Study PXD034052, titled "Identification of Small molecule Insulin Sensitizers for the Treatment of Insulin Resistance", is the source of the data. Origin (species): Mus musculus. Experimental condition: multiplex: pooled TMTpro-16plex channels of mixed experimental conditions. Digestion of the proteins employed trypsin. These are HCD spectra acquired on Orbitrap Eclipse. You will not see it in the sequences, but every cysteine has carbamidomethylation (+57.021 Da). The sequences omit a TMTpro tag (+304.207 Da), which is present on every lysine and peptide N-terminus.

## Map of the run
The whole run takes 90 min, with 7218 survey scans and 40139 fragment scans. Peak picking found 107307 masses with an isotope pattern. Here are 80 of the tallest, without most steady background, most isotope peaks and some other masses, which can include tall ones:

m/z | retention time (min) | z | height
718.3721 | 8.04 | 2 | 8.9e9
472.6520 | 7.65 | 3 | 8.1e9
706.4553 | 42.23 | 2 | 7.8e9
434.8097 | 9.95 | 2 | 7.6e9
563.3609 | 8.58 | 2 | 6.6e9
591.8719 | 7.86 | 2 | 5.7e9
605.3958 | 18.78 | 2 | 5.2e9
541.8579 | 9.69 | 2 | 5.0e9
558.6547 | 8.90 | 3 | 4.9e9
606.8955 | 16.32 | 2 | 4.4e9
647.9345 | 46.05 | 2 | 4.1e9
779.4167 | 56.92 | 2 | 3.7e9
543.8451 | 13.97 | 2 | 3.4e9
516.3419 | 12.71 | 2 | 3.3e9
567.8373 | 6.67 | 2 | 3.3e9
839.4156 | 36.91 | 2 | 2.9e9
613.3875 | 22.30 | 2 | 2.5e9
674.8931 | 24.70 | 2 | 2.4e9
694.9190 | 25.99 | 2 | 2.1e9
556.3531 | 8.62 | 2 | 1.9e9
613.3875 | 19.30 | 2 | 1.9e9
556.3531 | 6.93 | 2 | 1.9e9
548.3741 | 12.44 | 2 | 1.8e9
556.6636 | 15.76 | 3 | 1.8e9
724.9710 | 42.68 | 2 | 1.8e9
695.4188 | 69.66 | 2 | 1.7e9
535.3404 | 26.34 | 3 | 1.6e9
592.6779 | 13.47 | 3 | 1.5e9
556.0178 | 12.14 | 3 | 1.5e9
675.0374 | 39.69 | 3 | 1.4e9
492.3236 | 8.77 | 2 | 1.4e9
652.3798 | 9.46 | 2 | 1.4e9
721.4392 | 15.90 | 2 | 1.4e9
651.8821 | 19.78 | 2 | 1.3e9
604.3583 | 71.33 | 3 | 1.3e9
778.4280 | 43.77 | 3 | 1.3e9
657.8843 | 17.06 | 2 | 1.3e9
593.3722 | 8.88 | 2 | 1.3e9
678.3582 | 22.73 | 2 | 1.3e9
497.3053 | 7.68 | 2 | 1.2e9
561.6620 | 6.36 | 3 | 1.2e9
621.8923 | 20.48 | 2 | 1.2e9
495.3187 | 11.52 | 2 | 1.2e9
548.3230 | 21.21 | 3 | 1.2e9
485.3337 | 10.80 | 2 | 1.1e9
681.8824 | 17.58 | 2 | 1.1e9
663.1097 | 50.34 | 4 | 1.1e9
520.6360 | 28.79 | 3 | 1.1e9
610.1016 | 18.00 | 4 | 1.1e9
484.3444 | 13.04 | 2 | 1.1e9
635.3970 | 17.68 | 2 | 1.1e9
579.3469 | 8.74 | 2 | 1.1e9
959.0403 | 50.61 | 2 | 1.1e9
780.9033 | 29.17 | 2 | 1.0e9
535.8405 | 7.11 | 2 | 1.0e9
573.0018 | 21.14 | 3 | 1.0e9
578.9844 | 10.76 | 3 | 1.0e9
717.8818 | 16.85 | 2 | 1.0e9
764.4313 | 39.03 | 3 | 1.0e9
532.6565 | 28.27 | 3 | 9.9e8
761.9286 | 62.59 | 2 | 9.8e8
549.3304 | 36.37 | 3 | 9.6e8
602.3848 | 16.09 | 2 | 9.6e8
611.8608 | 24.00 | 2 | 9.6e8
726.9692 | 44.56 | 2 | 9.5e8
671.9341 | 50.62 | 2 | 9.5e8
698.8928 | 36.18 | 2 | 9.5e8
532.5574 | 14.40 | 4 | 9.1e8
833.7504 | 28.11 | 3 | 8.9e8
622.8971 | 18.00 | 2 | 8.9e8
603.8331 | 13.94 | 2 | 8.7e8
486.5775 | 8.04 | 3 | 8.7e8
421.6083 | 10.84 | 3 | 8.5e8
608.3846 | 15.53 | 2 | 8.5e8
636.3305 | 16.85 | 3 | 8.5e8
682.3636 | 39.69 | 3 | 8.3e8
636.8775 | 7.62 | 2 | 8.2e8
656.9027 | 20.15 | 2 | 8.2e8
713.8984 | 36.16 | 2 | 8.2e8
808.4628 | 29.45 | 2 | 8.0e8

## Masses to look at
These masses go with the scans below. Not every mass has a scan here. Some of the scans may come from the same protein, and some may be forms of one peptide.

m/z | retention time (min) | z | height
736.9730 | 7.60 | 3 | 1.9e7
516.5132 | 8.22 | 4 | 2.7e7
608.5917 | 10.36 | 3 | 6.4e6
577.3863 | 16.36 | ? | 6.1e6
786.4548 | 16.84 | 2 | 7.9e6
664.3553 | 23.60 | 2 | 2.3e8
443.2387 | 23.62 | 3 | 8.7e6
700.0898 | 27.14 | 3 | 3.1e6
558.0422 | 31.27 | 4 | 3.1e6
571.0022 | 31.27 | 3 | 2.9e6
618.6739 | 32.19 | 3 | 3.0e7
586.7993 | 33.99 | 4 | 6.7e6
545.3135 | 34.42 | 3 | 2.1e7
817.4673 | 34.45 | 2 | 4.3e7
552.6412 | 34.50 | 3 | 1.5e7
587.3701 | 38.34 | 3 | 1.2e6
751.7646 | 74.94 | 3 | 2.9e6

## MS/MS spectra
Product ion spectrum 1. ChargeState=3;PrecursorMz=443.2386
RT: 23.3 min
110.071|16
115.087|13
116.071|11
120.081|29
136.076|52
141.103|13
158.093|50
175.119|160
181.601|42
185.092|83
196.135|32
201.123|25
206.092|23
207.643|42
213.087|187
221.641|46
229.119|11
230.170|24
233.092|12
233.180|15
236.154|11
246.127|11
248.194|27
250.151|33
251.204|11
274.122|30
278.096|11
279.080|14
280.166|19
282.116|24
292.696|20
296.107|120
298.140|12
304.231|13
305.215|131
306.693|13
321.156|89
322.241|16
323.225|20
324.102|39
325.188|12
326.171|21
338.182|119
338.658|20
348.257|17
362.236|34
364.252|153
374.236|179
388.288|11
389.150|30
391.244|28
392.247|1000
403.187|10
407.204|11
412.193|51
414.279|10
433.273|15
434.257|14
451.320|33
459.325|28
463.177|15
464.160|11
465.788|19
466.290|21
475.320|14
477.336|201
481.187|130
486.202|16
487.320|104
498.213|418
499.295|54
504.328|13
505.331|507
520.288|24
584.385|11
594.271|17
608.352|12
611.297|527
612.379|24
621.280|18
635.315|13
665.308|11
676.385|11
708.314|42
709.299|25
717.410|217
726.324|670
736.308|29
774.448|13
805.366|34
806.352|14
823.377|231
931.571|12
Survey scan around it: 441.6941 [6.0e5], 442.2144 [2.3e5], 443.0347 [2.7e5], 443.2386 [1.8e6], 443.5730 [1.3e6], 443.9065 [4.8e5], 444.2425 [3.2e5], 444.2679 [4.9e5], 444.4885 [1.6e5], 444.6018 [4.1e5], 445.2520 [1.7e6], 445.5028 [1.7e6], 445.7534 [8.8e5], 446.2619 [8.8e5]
Peak annotations: 175.119 y1, 338.182 y2, 498.213 y3, 611.297 y4, 726.324 y5, 823.377 y6, 412.193 y6 2+, 392.247 b1, 505.331 b2, 717.410 b4, 158.093 y1-NH3, 321.156 y2-NH3, 481.187 y3-NH3, 594.271 y4-NH3, 708.314 y5-H2O, 709.299 y5-NH3, 805.366 y6-H2O, 806.352 y6-NH3, 403.187 y6-H2O 2+, 487.320 b2-H2O, 364.252 a1, 477.336 a2, 185.092 internal PD-CO, 201.123 internal DI-CO, 213.087 internal PD, 229.119 internal DI, 246.127 internal IC-CO, 274.122 internal IC, 296.107 internal CY-CO, 324.102 internal CY, 326.171 internal LPD, 389.150 internal DIC, 486.202 internal PDIC, 136.076 imm. Y, 305.215 intact tag
Rank 1: SLPDICYR, probability 0.99

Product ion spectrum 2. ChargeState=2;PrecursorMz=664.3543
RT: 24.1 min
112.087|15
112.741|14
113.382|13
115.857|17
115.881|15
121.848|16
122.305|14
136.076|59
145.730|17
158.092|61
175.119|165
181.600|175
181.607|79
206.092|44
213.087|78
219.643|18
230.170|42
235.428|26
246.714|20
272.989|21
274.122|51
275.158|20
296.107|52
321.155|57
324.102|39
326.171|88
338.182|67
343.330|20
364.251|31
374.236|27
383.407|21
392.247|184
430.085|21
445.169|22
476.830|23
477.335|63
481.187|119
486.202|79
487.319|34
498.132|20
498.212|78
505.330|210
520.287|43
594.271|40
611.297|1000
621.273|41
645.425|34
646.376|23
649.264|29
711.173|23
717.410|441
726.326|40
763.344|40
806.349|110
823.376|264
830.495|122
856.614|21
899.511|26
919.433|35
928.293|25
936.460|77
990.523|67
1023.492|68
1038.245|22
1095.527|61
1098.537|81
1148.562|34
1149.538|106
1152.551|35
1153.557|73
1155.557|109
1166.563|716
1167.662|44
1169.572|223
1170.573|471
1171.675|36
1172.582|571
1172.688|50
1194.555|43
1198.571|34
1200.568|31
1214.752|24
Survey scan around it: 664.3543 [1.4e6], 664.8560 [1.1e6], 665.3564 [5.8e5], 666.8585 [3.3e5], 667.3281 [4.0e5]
The same neutral mass as scan 1, at another charge. The peaks in common include scan 1's b2, b4, y1, y2, y3, y4, y5 and y6.
Peak annotations: 175.119 y1, 338.182 y2, 498.212 y3, 611.297 y4, 726.326 y5, 823.376 y6, 936.460 y7, 392.247 b1, 505.330 b2, 717.410 b4, 830.495 b5, 990.523 b6, 158.092 y1-NH3, 321.155 y2-NH3, 481.187 y3-NH3, 594.271 y4-NH3, 806.349 y6-NH3, 919.433 y7-NH3, 487.319 b2-H2O, 364.251 a1, 477.335 a2, 213.087 internal PD, 274.122 internal IC, 296.107 internal CY-CO, 324.102 internal CY, 326.171 internal LPD, 486.202 internal PDIC, 649.264 internal PDICY, 112.087 imm. R-NH3, 136.076 imm. Y
Rank 1: SLPDICYR, probability 0.99

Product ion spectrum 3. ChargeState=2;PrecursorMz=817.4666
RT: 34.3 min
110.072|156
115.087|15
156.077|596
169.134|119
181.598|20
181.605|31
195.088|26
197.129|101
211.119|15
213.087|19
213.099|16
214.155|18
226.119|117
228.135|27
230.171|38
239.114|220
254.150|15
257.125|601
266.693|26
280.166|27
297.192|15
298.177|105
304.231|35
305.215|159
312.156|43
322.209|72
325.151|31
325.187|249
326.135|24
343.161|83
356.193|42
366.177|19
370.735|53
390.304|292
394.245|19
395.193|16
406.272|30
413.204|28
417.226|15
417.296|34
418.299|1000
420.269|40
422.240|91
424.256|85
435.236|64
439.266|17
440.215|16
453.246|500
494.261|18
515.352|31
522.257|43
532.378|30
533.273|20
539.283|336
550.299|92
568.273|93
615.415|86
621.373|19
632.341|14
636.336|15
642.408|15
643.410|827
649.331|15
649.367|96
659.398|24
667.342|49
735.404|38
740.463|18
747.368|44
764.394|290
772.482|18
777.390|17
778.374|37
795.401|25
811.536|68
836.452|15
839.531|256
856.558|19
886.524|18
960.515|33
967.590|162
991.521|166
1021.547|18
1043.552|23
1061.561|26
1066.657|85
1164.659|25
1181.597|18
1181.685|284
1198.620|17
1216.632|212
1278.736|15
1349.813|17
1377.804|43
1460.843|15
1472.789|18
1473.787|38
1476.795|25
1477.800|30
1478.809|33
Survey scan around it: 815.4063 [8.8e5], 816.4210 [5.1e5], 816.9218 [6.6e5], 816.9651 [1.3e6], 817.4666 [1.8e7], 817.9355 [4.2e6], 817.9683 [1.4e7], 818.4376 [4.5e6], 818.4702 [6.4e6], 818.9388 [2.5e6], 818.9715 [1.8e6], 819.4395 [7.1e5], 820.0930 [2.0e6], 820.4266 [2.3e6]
Peak annotations: 632.341 y5, 795.401 y6, 991.521 y8, 1216.632 y10, 418.299 b1, 515.352 b2, 643.410 b3, 740.463 b4, 839.531 b5, 777.390 y6-H2O, 778.374 y6-NH3, 1198.620 y10-H2O, 390.304 a1, 615.415 a3, 811.536 a5, 325.187 internal QPV, 422.240 internal PQPV, 305.215 intact tag
Rank 1: LPQPVYETVQR, probability 0.98

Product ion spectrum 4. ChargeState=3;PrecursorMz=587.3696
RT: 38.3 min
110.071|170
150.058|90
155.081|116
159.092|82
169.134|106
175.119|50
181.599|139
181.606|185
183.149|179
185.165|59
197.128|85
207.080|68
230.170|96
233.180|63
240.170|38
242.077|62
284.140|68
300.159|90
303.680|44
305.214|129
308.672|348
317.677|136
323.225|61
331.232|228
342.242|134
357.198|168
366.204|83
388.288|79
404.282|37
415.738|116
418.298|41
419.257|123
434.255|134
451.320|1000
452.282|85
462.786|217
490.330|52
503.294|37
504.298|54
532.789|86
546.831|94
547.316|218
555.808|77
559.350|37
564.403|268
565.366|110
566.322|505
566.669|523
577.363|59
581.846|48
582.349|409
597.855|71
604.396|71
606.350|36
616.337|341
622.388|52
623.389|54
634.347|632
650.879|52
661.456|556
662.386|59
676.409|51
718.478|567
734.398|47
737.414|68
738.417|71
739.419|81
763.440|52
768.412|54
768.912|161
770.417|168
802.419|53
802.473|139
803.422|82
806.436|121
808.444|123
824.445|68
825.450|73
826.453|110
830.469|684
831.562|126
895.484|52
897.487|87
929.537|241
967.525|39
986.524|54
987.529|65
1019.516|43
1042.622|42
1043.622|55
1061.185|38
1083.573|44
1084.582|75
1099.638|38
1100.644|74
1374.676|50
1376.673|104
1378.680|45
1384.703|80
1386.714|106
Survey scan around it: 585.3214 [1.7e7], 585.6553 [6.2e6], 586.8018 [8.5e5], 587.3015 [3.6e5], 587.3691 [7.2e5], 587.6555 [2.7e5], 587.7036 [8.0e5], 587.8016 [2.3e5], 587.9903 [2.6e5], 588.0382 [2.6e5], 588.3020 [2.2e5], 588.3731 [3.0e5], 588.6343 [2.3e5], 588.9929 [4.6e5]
Peak annotations: 451.320 y1, 564.403 y2, 661.456 y3, 331.232 y3 2+, 718.478 y4, 831.562 y5, 419.257 b1, 547.316 b2, 634.347 b3, 830.469 b5, 929.537 b6, 1042.622 b7, 1099.638 b8, 616.337 b3-H2O, 606.350 a3, 802.473 a5, 305.214 intact tag, 1043.622 b7 isotope
Rank 1: NQSPVVLGPIK, probability 0.99

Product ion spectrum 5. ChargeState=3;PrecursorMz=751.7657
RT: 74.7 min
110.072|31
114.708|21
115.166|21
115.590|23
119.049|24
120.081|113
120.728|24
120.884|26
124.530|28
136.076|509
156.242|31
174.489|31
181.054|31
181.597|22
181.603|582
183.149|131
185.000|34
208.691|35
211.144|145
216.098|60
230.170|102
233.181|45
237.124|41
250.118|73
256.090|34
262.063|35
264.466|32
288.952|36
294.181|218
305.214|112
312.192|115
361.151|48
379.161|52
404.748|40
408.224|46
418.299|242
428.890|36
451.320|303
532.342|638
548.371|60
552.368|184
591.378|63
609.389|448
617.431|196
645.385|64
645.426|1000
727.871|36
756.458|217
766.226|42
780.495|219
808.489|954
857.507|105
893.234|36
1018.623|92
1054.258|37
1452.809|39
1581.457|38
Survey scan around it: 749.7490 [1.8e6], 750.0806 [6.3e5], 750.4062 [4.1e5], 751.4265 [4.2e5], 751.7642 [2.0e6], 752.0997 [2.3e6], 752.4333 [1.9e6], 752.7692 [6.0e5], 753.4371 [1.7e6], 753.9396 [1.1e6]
Peak annotations: 451.320 y1, 552.368 y2, 609.389 y3, 756.458 y4, 857.507 y5, 418.299 b1, 532.342 b2, 645.426 b3, 808.489 b4, 1018.623 b6, 591.378 y3-H2O, 617.431 a3, 780.495 a4, 183.149 internal PL-CO, 211.144 internal PL, 216.098 internal TN, 294.181 internal PLT-H2O, 312.192 internal PLT, 361.151 internal TNY-H2O, 379.161 internal TNY, 120.081 imm. F, 136.076 imm. Y, 305.214 intact tag
Rank 1: INLYPLTNYTFGTK, probability 0.99

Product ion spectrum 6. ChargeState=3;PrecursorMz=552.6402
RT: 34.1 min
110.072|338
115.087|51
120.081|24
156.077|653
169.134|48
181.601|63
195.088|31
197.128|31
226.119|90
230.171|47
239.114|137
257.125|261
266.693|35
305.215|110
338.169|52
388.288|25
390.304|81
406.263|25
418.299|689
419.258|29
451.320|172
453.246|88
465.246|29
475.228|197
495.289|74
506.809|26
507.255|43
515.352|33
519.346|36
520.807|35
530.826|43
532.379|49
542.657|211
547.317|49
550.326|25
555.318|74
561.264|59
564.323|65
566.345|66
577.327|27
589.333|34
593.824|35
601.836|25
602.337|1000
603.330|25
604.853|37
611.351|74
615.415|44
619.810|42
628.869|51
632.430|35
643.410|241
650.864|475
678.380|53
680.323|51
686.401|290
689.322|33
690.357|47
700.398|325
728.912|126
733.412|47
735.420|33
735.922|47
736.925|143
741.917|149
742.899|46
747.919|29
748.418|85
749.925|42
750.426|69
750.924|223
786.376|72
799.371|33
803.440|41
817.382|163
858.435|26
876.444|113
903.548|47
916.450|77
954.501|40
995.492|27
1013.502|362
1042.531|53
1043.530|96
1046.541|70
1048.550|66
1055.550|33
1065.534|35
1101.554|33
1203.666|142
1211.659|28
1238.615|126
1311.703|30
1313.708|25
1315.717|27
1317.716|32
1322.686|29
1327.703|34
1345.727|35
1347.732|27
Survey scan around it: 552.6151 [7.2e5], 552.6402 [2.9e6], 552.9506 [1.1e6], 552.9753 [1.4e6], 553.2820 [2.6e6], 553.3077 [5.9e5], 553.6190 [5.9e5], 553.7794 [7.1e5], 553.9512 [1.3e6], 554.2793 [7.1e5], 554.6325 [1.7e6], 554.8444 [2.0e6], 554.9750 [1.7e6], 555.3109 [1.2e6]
Relative to scan 3, this peptide measures about 21.98 Da heavier. The peaks in common include that scan's b1, b2 and b3. Shifted by that mass: scan 3's y6 to 817.382, y8 to 1013.502, y10 to 1238.615.
Peak annotations: 817.382 y6, 916.450 y7, 1013.502 y8, 507.255 y8 2+, 1238.615 y10, 619.810 y10 2+, 418.299 b1, 515.352 b2, 643.410 b3, 799.371 y6-H2O, 995.492 y8-H2O, 390.304 a1, 615.415 a3, 305.215 intact tag
Rank 1: LPQPVYETVQR and a sodium ion in place of a proton (+21.982 Da), position not fixed by the fragments, probability 0.90

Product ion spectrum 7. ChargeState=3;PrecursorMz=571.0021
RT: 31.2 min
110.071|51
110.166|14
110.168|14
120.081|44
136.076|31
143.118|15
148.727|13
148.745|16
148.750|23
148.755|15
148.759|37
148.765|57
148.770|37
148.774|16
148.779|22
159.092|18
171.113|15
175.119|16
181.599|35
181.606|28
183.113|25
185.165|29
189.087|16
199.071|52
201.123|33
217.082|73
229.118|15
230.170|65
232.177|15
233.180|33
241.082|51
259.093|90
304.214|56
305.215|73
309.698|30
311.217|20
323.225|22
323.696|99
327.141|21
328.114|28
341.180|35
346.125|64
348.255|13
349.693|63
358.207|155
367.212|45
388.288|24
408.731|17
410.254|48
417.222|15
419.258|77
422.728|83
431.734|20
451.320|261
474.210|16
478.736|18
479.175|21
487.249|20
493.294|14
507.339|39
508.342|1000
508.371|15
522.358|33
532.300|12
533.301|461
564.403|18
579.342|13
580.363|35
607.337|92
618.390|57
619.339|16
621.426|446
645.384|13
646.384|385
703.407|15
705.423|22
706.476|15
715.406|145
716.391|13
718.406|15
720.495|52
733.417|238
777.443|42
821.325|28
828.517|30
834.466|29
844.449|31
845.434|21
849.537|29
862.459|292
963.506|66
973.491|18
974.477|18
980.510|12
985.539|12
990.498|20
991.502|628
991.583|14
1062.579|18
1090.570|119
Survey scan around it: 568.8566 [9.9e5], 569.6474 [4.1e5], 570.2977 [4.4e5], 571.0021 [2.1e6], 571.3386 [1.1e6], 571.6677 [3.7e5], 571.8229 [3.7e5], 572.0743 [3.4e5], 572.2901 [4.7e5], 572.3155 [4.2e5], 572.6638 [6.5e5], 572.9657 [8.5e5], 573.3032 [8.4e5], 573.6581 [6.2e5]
Peak annotations: 451.320 y1, 508.342 y2, 621.426 y3, 311.217 y3 2+, 720.495 y4, 849.537 y5, 419.258 b1, 533.301 b2, 646.384 b3, 733.417 b4, 862.459 b5, 991.502 b6, 1090.570 b7, 715.406 b4-H2O, 716.391 b4-NH3, 844.449 b5-H2O, 845.434 b5-NH3, 973.491 b6-H2O, 974.477 b6-NH3, 618.390 a3, 705.423 a4, 834.466 a5, 963.506 a6, 1062.579 a7, 143.118 internal LG-CO, 171.113 internal LG, 183.113 internal LS-H2O, 189.087 internal SE-CO, 199.071 internal SE-H2O, 201.123 internal LS, 217.082 internal SE, 229.118 internal EV, 241.082 internal EE-H2O, 259.093 internal EE, 328.114 internal SEE-H2O, 346.125 internal SEE, 305.215 intact tag
Rank 1: NNLSEEVLGK, probability 0.99

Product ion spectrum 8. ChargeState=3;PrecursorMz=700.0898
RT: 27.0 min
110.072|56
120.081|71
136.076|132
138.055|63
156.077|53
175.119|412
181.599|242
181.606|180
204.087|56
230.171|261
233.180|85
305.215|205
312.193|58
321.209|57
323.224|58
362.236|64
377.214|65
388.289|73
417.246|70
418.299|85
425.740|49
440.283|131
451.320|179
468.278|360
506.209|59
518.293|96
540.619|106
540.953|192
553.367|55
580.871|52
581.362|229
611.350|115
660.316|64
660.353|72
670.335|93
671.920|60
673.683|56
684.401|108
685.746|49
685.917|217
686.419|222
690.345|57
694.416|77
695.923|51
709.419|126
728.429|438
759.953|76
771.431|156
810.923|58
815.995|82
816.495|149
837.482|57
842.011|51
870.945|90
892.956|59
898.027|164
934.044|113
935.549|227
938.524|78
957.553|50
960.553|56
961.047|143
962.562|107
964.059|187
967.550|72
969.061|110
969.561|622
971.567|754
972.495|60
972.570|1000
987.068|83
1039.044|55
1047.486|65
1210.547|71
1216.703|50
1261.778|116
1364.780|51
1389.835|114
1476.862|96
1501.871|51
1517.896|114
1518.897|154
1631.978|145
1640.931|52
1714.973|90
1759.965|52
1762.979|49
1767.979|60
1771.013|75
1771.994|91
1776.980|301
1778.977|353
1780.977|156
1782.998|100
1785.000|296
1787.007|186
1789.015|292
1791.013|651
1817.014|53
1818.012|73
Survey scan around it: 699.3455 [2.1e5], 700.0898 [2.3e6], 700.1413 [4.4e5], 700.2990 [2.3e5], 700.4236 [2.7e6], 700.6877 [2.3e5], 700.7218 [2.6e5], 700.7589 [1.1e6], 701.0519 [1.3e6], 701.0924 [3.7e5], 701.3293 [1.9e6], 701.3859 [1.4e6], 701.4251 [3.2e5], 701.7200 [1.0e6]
Peak annotations: 175.119 y1, 417.246 y3, 518.293 y4, 728.429 y6, 580.871 y7 2+, 1261.778 y8, 1389.835 y9, 1517.896 y10, 815.995 y11 2+, 468.278 b1, 581.362 b2, 709.419 b3, 837.482 b4, 938.524 b5, 685.917 b6 2+, 686.419 y9-H2O 2+, 440.283 a1, 553.367 a2, 694.416 p-NH3 3+, 312.193 internal PLT, 136.076 imm. Y, 305.215 intact tag, 816.495 y11 2+ isotope, 1518.897 y10 isotope
Rank 1: YIQQTKPLTLER, probability 0.99

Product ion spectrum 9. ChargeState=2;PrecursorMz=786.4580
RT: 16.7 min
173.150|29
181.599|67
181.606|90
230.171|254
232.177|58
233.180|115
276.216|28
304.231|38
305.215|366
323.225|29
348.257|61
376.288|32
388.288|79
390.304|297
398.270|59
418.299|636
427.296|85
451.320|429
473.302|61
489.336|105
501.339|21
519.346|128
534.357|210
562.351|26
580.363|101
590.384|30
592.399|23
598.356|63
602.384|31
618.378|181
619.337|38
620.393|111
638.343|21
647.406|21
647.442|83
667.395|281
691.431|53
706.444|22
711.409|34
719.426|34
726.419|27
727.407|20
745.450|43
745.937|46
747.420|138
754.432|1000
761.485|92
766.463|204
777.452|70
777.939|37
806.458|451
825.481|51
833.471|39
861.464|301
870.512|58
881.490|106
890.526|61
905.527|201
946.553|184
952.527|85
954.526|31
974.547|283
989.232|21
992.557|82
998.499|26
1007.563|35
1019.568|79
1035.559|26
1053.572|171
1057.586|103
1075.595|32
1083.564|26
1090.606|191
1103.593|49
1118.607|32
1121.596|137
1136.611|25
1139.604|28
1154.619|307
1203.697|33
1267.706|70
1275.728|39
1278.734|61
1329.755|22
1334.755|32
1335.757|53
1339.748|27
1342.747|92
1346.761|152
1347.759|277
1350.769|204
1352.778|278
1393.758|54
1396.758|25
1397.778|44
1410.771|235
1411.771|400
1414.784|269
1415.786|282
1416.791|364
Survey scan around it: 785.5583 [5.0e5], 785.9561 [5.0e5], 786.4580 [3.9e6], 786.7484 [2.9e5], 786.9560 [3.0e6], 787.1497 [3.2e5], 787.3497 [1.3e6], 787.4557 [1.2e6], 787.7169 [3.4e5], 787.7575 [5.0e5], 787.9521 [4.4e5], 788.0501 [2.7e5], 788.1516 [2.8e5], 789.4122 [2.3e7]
Peak annotations: 451.320 y1, 580.363 y2, 667.395 y3, 766.463 y4, 881.490 y5, 952.527 y6, 1053.572 y7, 1154.619 y8, 418.299 b1, 519.346 b2, 620.393 b3, 691.431 b4, 806.458 b5, 905.527 b6, 992.557 b7, 1121.596 b8, 562.351 y2-H2O, 1035.559 y7-H2O, 1136.611 y8-H2O, 501.339 b2-H2O, 602.384 b3-H2O, 974.547 b7-H2O, 1103.593 b8-H2O, 390.304 a1, 592.399 a3, 777.452 p-H2O 2+, 305.215 intact tag
Rank 1: ITTADVSEK, probability 0.99

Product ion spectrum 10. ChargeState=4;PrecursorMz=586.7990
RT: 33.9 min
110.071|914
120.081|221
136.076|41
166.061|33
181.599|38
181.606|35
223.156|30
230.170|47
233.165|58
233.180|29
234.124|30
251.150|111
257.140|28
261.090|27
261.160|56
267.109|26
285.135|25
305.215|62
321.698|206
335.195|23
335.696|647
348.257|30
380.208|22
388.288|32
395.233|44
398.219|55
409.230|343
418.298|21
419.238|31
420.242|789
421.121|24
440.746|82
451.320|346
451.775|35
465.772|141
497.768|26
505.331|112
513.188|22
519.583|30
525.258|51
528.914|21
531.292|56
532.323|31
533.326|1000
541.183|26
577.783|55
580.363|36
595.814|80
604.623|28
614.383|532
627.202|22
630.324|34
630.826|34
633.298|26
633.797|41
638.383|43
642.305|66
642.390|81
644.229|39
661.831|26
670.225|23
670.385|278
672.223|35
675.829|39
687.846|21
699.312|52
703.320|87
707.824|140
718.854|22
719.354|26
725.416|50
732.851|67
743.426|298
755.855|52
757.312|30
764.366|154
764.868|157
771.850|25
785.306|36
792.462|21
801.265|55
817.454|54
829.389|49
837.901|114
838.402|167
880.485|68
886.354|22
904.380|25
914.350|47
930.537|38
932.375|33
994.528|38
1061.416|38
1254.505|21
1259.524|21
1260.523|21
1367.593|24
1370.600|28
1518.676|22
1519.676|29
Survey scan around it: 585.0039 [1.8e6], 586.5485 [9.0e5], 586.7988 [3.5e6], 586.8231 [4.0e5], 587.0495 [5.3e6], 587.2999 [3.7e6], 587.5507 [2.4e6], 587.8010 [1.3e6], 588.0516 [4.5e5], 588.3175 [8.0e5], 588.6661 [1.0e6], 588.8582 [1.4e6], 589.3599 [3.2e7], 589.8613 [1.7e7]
Peak annotations: 451.320 y1, 614.383 y2, 743.426 y3, 880.485 y4, 440.746 y4 2+, 994.528 y5, 497.768 y5 2+, 577.783 y6 2+, 642.305 y7 2+, 707.824 y8 2+, 764.366 y9 2+, 837.901 y10 2+, 604.623 y11 3+, 420.242 b1, 533.326 b2, 670.385 b3, 335.696 b3 2+, 817.454 b4, 409.230 b4 2+, 930.537 b5, 465.772 b5 2+, 531.292 b6 2+, 595.814 b7 2+, 675.829 b8 2+, 732.851 b9 2+, 725.416 y3-H2O, 633.298 y7-H2O 2+, 633.797 y7-NH3 2+, 699.312 y8-NH3 2+, 755.855 y9-NH3 2+, 829.389 y10-NH3 2+, 505.331 a2, 642.390 a3, 223.156 internal LH-CO, 233.165 internal FL-CO, 251.150 internal LH, 257.140 internal HF-CO, 261.090 internal ME, 261.160 internal FL, 267.109 internal HE, 285.135 internal HF, 398.219 internal LHF, 421.121 internal MEC, 541.183 internal ECNH, 110.071 imm. H, 120.081 imm. F, 136.076 imm. Y, 305.215 intact tag, 764.868 y9 2+ isotope, 838.402 y10 2+ isotope
Rank 1: DLHFLMECNHEYK, probability 0.99

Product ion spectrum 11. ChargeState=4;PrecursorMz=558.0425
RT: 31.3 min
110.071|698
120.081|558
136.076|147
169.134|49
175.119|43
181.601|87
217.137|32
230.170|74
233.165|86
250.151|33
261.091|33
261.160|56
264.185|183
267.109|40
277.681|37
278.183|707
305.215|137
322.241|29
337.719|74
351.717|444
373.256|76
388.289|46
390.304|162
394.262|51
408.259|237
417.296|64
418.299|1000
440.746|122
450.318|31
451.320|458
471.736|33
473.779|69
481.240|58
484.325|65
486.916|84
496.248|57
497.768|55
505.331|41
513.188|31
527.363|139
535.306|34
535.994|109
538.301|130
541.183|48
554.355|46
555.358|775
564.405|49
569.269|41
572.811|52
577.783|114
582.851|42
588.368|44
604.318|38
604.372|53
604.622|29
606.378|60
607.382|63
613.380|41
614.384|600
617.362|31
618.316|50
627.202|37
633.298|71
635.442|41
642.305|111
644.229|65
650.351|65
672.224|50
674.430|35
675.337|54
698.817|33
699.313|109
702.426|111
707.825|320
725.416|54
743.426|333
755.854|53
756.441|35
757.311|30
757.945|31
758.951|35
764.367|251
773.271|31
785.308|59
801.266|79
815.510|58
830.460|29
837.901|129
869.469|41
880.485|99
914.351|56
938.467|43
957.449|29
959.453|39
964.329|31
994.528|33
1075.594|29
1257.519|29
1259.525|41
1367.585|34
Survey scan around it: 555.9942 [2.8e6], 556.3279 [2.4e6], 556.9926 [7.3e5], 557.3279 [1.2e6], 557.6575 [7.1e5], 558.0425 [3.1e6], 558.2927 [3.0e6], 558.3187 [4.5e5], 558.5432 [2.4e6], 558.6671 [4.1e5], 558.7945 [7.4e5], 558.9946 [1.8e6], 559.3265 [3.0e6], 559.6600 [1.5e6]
Compared with scan 10, the neutral mass is about 115.03 Da lighter. Recurring here: scan 10's y5, y5 2+, y6 2+, y7 2+, y8 2+, y9 2+, y10 2+ and y11 3+. Shifted by that mass, divided by the ion's charge: that scan's b2 to 418.299 (b1 here), b3 to 555.358 (b2 here), b3 2+ to 278.183 (b2 2+ here), b4 to 702.426 (b3 here), b4 2+ to 351.717 (b3 2+ here).
Peak annotations: 451.320 y1, 614.384 y2, 743.426 y3, 880.485 y4, 440.746 y4 2+, 994.528 y5, 497.768 y5 2+, 577.783 y6 2+, 642.305 y7 2+, 707.825 y8 2+, 764.367 y9 2+, 837.901 y10 2+, 604.622 y11 3+, 418.299 b1, 555.358 b2, 278.183 b2 2+, 702.426 b3, 351.717 b3 2+, 815.510 b4, 408.259 b4 2+, 473.779 b5 2+, 1075.594 b6, 538.301 b6 2+, 618.316 b7 2+, 675.337 b8 2+, 496.248 b9 3+, 725.416 y3-H2O, 569.269 y6-NH3 2+, 633.298 y7-H2O 2+, 698.817 y8-H2O 2+, 699.313 y8-NH3 2+, 755.854 y9-NH3 2+, 390.304 a1, 527.363 a2, 674.430 a3, 233.165 internal FL-CO, 261.091 internal ME, 261.160 internal FL, 267.109 internal HE, 541.183 internal ECNH, 110.071 imm. H, 120.081 imm. F, 136.076 imm. Y, 305.215 intact tag
Rank 1: LHFLMECNHEYK, probability 0.99

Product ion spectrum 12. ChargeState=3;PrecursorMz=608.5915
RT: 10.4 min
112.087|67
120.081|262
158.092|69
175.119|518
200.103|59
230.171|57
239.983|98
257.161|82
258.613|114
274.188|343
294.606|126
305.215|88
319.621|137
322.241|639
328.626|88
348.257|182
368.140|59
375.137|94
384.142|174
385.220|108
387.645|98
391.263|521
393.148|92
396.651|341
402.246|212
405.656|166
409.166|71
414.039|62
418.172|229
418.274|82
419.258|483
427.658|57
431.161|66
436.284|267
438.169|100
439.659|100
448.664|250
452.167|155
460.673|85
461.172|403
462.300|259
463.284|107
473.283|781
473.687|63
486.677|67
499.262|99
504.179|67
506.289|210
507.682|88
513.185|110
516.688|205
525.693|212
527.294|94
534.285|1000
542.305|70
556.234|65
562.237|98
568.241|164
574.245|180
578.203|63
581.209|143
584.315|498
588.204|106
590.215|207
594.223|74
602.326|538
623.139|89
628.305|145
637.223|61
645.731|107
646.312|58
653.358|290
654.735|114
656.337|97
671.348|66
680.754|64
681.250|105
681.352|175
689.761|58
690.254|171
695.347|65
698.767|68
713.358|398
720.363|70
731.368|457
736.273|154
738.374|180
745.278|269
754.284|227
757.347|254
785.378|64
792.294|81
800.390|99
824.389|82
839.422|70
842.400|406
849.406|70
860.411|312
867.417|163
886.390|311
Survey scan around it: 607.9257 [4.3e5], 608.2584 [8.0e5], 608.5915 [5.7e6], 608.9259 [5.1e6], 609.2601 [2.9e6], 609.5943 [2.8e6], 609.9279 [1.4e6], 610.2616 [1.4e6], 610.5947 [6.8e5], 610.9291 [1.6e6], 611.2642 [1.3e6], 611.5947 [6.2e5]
Peak annotations: nothing assigned
Rank 1: unknown

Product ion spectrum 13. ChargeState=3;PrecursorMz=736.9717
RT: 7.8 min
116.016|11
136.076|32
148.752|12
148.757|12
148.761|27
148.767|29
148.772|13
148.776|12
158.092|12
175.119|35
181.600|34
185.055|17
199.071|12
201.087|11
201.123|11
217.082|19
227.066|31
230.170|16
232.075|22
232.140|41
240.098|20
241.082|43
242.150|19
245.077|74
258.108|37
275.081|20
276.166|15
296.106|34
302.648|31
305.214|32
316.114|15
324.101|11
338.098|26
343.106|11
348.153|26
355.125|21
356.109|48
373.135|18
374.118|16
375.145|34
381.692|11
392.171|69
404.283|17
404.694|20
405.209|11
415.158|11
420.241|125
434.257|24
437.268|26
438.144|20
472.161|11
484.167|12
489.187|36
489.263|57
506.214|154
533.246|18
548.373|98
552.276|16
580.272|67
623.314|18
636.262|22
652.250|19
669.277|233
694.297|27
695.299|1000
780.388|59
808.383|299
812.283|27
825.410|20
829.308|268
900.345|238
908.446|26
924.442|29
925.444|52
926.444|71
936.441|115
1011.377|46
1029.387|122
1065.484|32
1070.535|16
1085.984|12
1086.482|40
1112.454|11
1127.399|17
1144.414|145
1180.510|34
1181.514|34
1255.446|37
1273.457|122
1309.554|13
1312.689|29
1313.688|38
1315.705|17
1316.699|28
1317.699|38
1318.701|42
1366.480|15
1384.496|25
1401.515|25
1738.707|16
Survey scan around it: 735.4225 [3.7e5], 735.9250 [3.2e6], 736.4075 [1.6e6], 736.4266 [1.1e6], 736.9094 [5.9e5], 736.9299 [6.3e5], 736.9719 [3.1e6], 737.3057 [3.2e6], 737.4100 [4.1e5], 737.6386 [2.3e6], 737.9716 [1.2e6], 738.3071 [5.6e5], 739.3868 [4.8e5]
Peak annotations: 175.119 y1, 232.140 y2, 392.171 y3, 506.214 y4, 669.277 y5, 829.308 y6, 415.158 y6 2+, 900.345 y7, 1029.387 y8, 1144.414 y9, 1273.457 y10, 1401.515 y11, 420.241 b1, 580.272 b2, 695.299 b3, 808.383 b4, 936.441 b5, 1065.484 b6, 1180.510 b7, 1309.554 b8, 158.092 y1-NH3, 375.145 y3-NH3, 489.187 y4-NH3, 652.250 y5-NH3, 812.283 y6-NH3, 1011.377 y8-H2O, 1255.446 y10-H2O, 1384.496 y11-NH3, 552.276 a2, 780.388 a4, 908.446 a5, 201.087 internal EA, 217.082 internal ED-CO, 227.066 internal ED-H2O, 232.075 internal AC, 240.098 internal QE-H2O, 242.150 internal LQ, 245.077 internal ED, 258.108 internal QE, 275.081 internal NC, 296.106 internal CY-CO, 316.114 internal DEA, 324.101 internal CY, 355.125 internal QED-H2O, 356.109 internal EDE-H2O, 373.135 internal QED, 374.118 internal EDE, 438.144 internal CYN, 136.076 imm. Y, 305.214 intact tag, 1181.514 b7 isotope
Rank 1: DCDLQEDEACYNCGR, probability 0.99

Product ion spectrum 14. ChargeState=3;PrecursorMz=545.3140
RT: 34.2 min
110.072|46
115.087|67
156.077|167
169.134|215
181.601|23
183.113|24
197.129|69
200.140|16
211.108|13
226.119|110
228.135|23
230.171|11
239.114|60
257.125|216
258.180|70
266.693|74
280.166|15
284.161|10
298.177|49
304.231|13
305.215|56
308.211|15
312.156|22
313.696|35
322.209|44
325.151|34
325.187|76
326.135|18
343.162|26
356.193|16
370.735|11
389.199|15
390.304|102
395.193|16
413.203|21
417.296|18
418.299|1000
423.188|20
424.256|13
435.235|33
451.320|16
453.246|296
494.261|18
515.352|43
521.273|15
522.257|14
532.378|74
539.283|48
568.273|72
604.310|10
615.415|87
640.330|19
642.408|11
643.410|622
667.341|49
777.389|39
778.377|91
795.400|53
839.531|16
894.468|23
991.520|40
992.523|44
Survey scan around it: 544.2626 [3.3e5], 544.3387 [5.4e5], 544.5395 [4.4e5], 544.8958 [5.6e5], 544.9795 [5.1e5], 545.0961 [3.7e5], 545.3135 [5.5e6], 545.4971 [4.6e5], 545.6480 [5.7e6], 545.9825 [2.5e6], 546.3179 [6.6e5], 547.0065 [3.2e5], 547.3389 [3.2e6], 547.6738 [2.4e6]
The same neutral mass as scan 3, in a different charge state and at about the same time. Shared peaks include scan 3's b1, b2, b3, b5, y6 and y8.
Peak annotations: 795.400 y6, 894.468 y7, 991.520 y8, 418.299 b1, 515.352 b2, 643.410 b3, 839.531 b5, 777.389 y6-H2O, 778.377 y6-NH3, 389.199 y6-H2O 2+, 390.304 a1, 615.415 a3, 169.134 internal PV-CO, 197.129 internal PV, 200.140 internal VQ-CO, 226.119 internal PQ, 228.135 internal VQ, 325.187 internal QPV, 305.215 intact tag, 992.523 y8 isotope
Rank 1: LPQPVYETVQR, probability 0.95

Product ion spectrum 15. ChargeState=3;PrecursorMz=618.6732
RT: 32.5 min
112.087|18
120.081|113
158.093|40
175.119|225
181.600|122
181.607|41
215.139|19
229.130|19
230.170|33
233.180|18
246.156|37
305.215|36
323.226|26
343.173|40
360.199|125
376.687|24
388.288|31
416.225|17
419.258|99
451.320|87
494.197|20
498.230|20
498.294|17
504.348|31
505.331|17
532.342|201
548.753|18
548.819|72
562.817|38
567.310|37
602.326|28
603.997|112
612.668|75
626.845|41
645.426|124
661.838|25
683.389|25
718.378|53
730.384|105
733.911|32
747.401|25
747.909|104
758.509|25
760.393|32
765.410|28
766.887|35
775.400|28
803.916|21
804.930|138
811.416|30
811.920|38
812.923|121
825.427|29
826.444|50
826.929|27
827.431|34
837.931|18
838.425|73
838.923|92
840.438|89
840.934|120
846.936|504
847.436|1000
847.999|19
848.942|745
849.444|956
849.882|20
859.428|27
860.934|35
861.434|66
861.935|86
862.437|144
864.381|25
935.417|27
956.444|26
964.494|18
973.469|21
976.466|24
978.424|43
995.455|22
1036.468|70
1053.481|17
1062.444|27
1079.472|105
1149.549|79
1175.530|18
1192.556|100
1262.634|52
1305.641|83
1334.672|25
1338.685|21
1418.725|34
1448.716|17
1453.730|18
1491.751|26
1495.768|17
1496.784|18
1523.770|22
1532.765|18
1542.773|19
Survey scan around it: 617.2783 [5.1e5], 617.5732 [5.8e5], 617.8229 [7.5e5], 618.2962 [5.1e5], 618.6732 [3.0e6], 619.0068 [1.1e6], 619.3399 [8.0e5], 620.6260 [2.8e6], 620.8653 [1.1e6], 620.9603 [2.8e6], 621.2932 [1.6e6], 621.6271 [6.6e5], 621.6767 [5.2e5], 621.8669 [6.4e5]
Peak annotations: 175.119 y1, 246.156 y2, 360.199 y3, 602.326 y5, 730.384 y6, 995.455 y8, 498.230 y8 2+, 548.753 y9 2+, 661.838 y11 2+, 718.378 y12 2+, 419.258 b1, 532.342 b2, 645.426 b3, 758.509 b4, 158.093 y1-NH3, 229.130 y2-NH3, 343.173 y3-NH3, 864.381 y7-NH3, 978.424 y8-NH3, 1079.472 y9-NH3, 1192.556 y10-NH3, 1305.641 y11-NH3, 1418.725 y12-NH3, 504.348 a2, 612.668 p-H2O 3+, 112.087 imm. R-NH3, 305.215 intact tag
Rank 1: NILLTNEQLENAR with a sodium ion in place of a proton (+21.982 Da) (unlocalised), probability 0.90

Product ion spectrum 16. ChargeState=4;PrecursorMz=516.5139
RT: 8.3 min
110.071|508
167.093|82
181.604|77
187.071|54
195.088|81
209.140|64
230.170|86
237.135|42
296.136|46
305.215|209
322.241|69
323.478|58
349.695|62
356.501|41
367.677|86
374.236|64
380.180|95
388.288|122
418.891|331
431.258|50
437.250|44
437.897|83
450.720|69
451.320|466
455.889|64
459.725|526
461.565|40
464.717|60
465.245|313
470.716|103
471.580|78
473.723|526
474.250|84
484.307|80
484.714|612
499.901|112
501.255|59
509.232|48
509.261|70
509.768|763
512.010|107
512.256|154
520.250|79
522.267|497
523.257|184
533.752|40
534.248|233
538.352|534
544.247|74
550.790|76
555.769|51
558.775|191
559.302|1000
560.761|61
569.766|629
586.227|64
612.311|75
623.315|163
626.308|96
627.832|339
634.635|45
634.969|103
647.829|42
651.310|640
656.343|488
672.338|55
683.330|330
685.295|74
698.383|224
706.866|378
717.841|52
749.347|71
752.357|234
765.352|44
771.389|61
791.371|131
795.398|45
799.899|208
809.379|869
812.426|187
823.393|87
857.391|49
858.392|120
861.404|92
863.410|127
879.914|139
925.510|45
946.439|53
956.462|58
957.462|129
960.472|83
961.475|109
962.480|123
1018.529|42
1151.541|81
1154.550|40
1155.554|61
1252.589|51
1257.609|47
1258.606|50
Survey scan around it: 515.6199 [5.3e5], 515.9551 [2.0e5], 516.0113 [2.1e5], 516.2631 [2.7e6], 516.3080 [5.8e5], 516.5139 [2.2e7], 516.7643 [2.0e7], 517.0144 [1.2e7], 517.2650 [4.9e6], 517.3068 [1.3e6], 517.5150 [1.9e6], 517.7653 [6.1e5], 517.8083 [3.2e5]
Peak annotations: nothing assigned
Rank 1: no reliable match

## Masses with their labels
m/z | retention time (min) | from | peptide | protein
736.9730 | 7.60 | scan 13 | DCDLQEDEACYNCGR | Cnbp
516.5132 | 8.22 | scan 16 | not assigned | -
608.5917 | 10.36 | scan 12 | not assigned | -
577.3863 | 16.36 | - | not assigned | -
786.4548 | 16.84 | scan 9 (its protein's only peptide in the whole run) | ITTADVSEK | Nfxl1 (rests on one peptide)
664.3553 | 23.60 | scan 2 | SLPDICYR | Cnbp
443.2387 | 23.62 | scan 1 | SLPDICYR | Cnbp
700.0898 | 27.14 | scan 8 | YIQQTKPLTLER | Nudt21
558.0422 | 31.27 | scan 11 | LHFLMECNHEYK | Snx9
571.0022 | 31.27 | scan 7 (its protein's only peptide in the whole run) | NNLSEEVLGK | Dlgap4 (rests on one peptide)
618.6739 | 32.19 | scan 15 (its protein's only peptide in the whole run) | NILLTNEQLENAR and a sodium ion in place of a proton (+21.982 Da), position not fixed by the fragments | Sfxn1 (rests on one peptide)
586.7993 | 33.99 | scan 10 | DLHFLMECNHEYK | Snx9
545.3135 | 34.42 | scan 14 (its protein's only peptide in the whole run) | LPQPVYETVQR | Dus2 (rests on one peptide)
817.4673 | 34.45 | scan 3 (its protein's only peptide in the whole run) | LPQPVYETVQR | Dus2 (rests on one peptide)
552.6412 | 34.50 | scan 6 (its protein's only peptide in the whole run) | LPQPVYETVQR with a sodium ion in place of a proton (+21.982 Da) (unlocalised) | Dus2 (rests on one peptide)
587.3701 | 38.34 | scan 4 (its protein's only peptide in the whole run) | NQSPVVLGPIK | Map6 (rests on one peptide)
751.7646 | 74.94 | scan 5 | INLYPLTNYTFGTK | Nudt21

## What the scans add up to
- Scans 1, 2 and 13: 2 peptides of CCHC-type zinc finger nucleic acid binding protein (Cnbp, P53996). These scans cover residues 49-56 and 66-80 of its 178 residues.
- Scans 5 and 8: 2 peptides of Cleavage and polyadenylation specificity factor subunit 5 (Nudt21, Q9CQF3). These scans cover residues 24-35 and 37-50 of its 227 residues.
- Scans 10 and 11: 2 peptides of Sorting nexin-9 (Snx9, Q91VH2). These scans cover residues 485-497 of its 595 residues.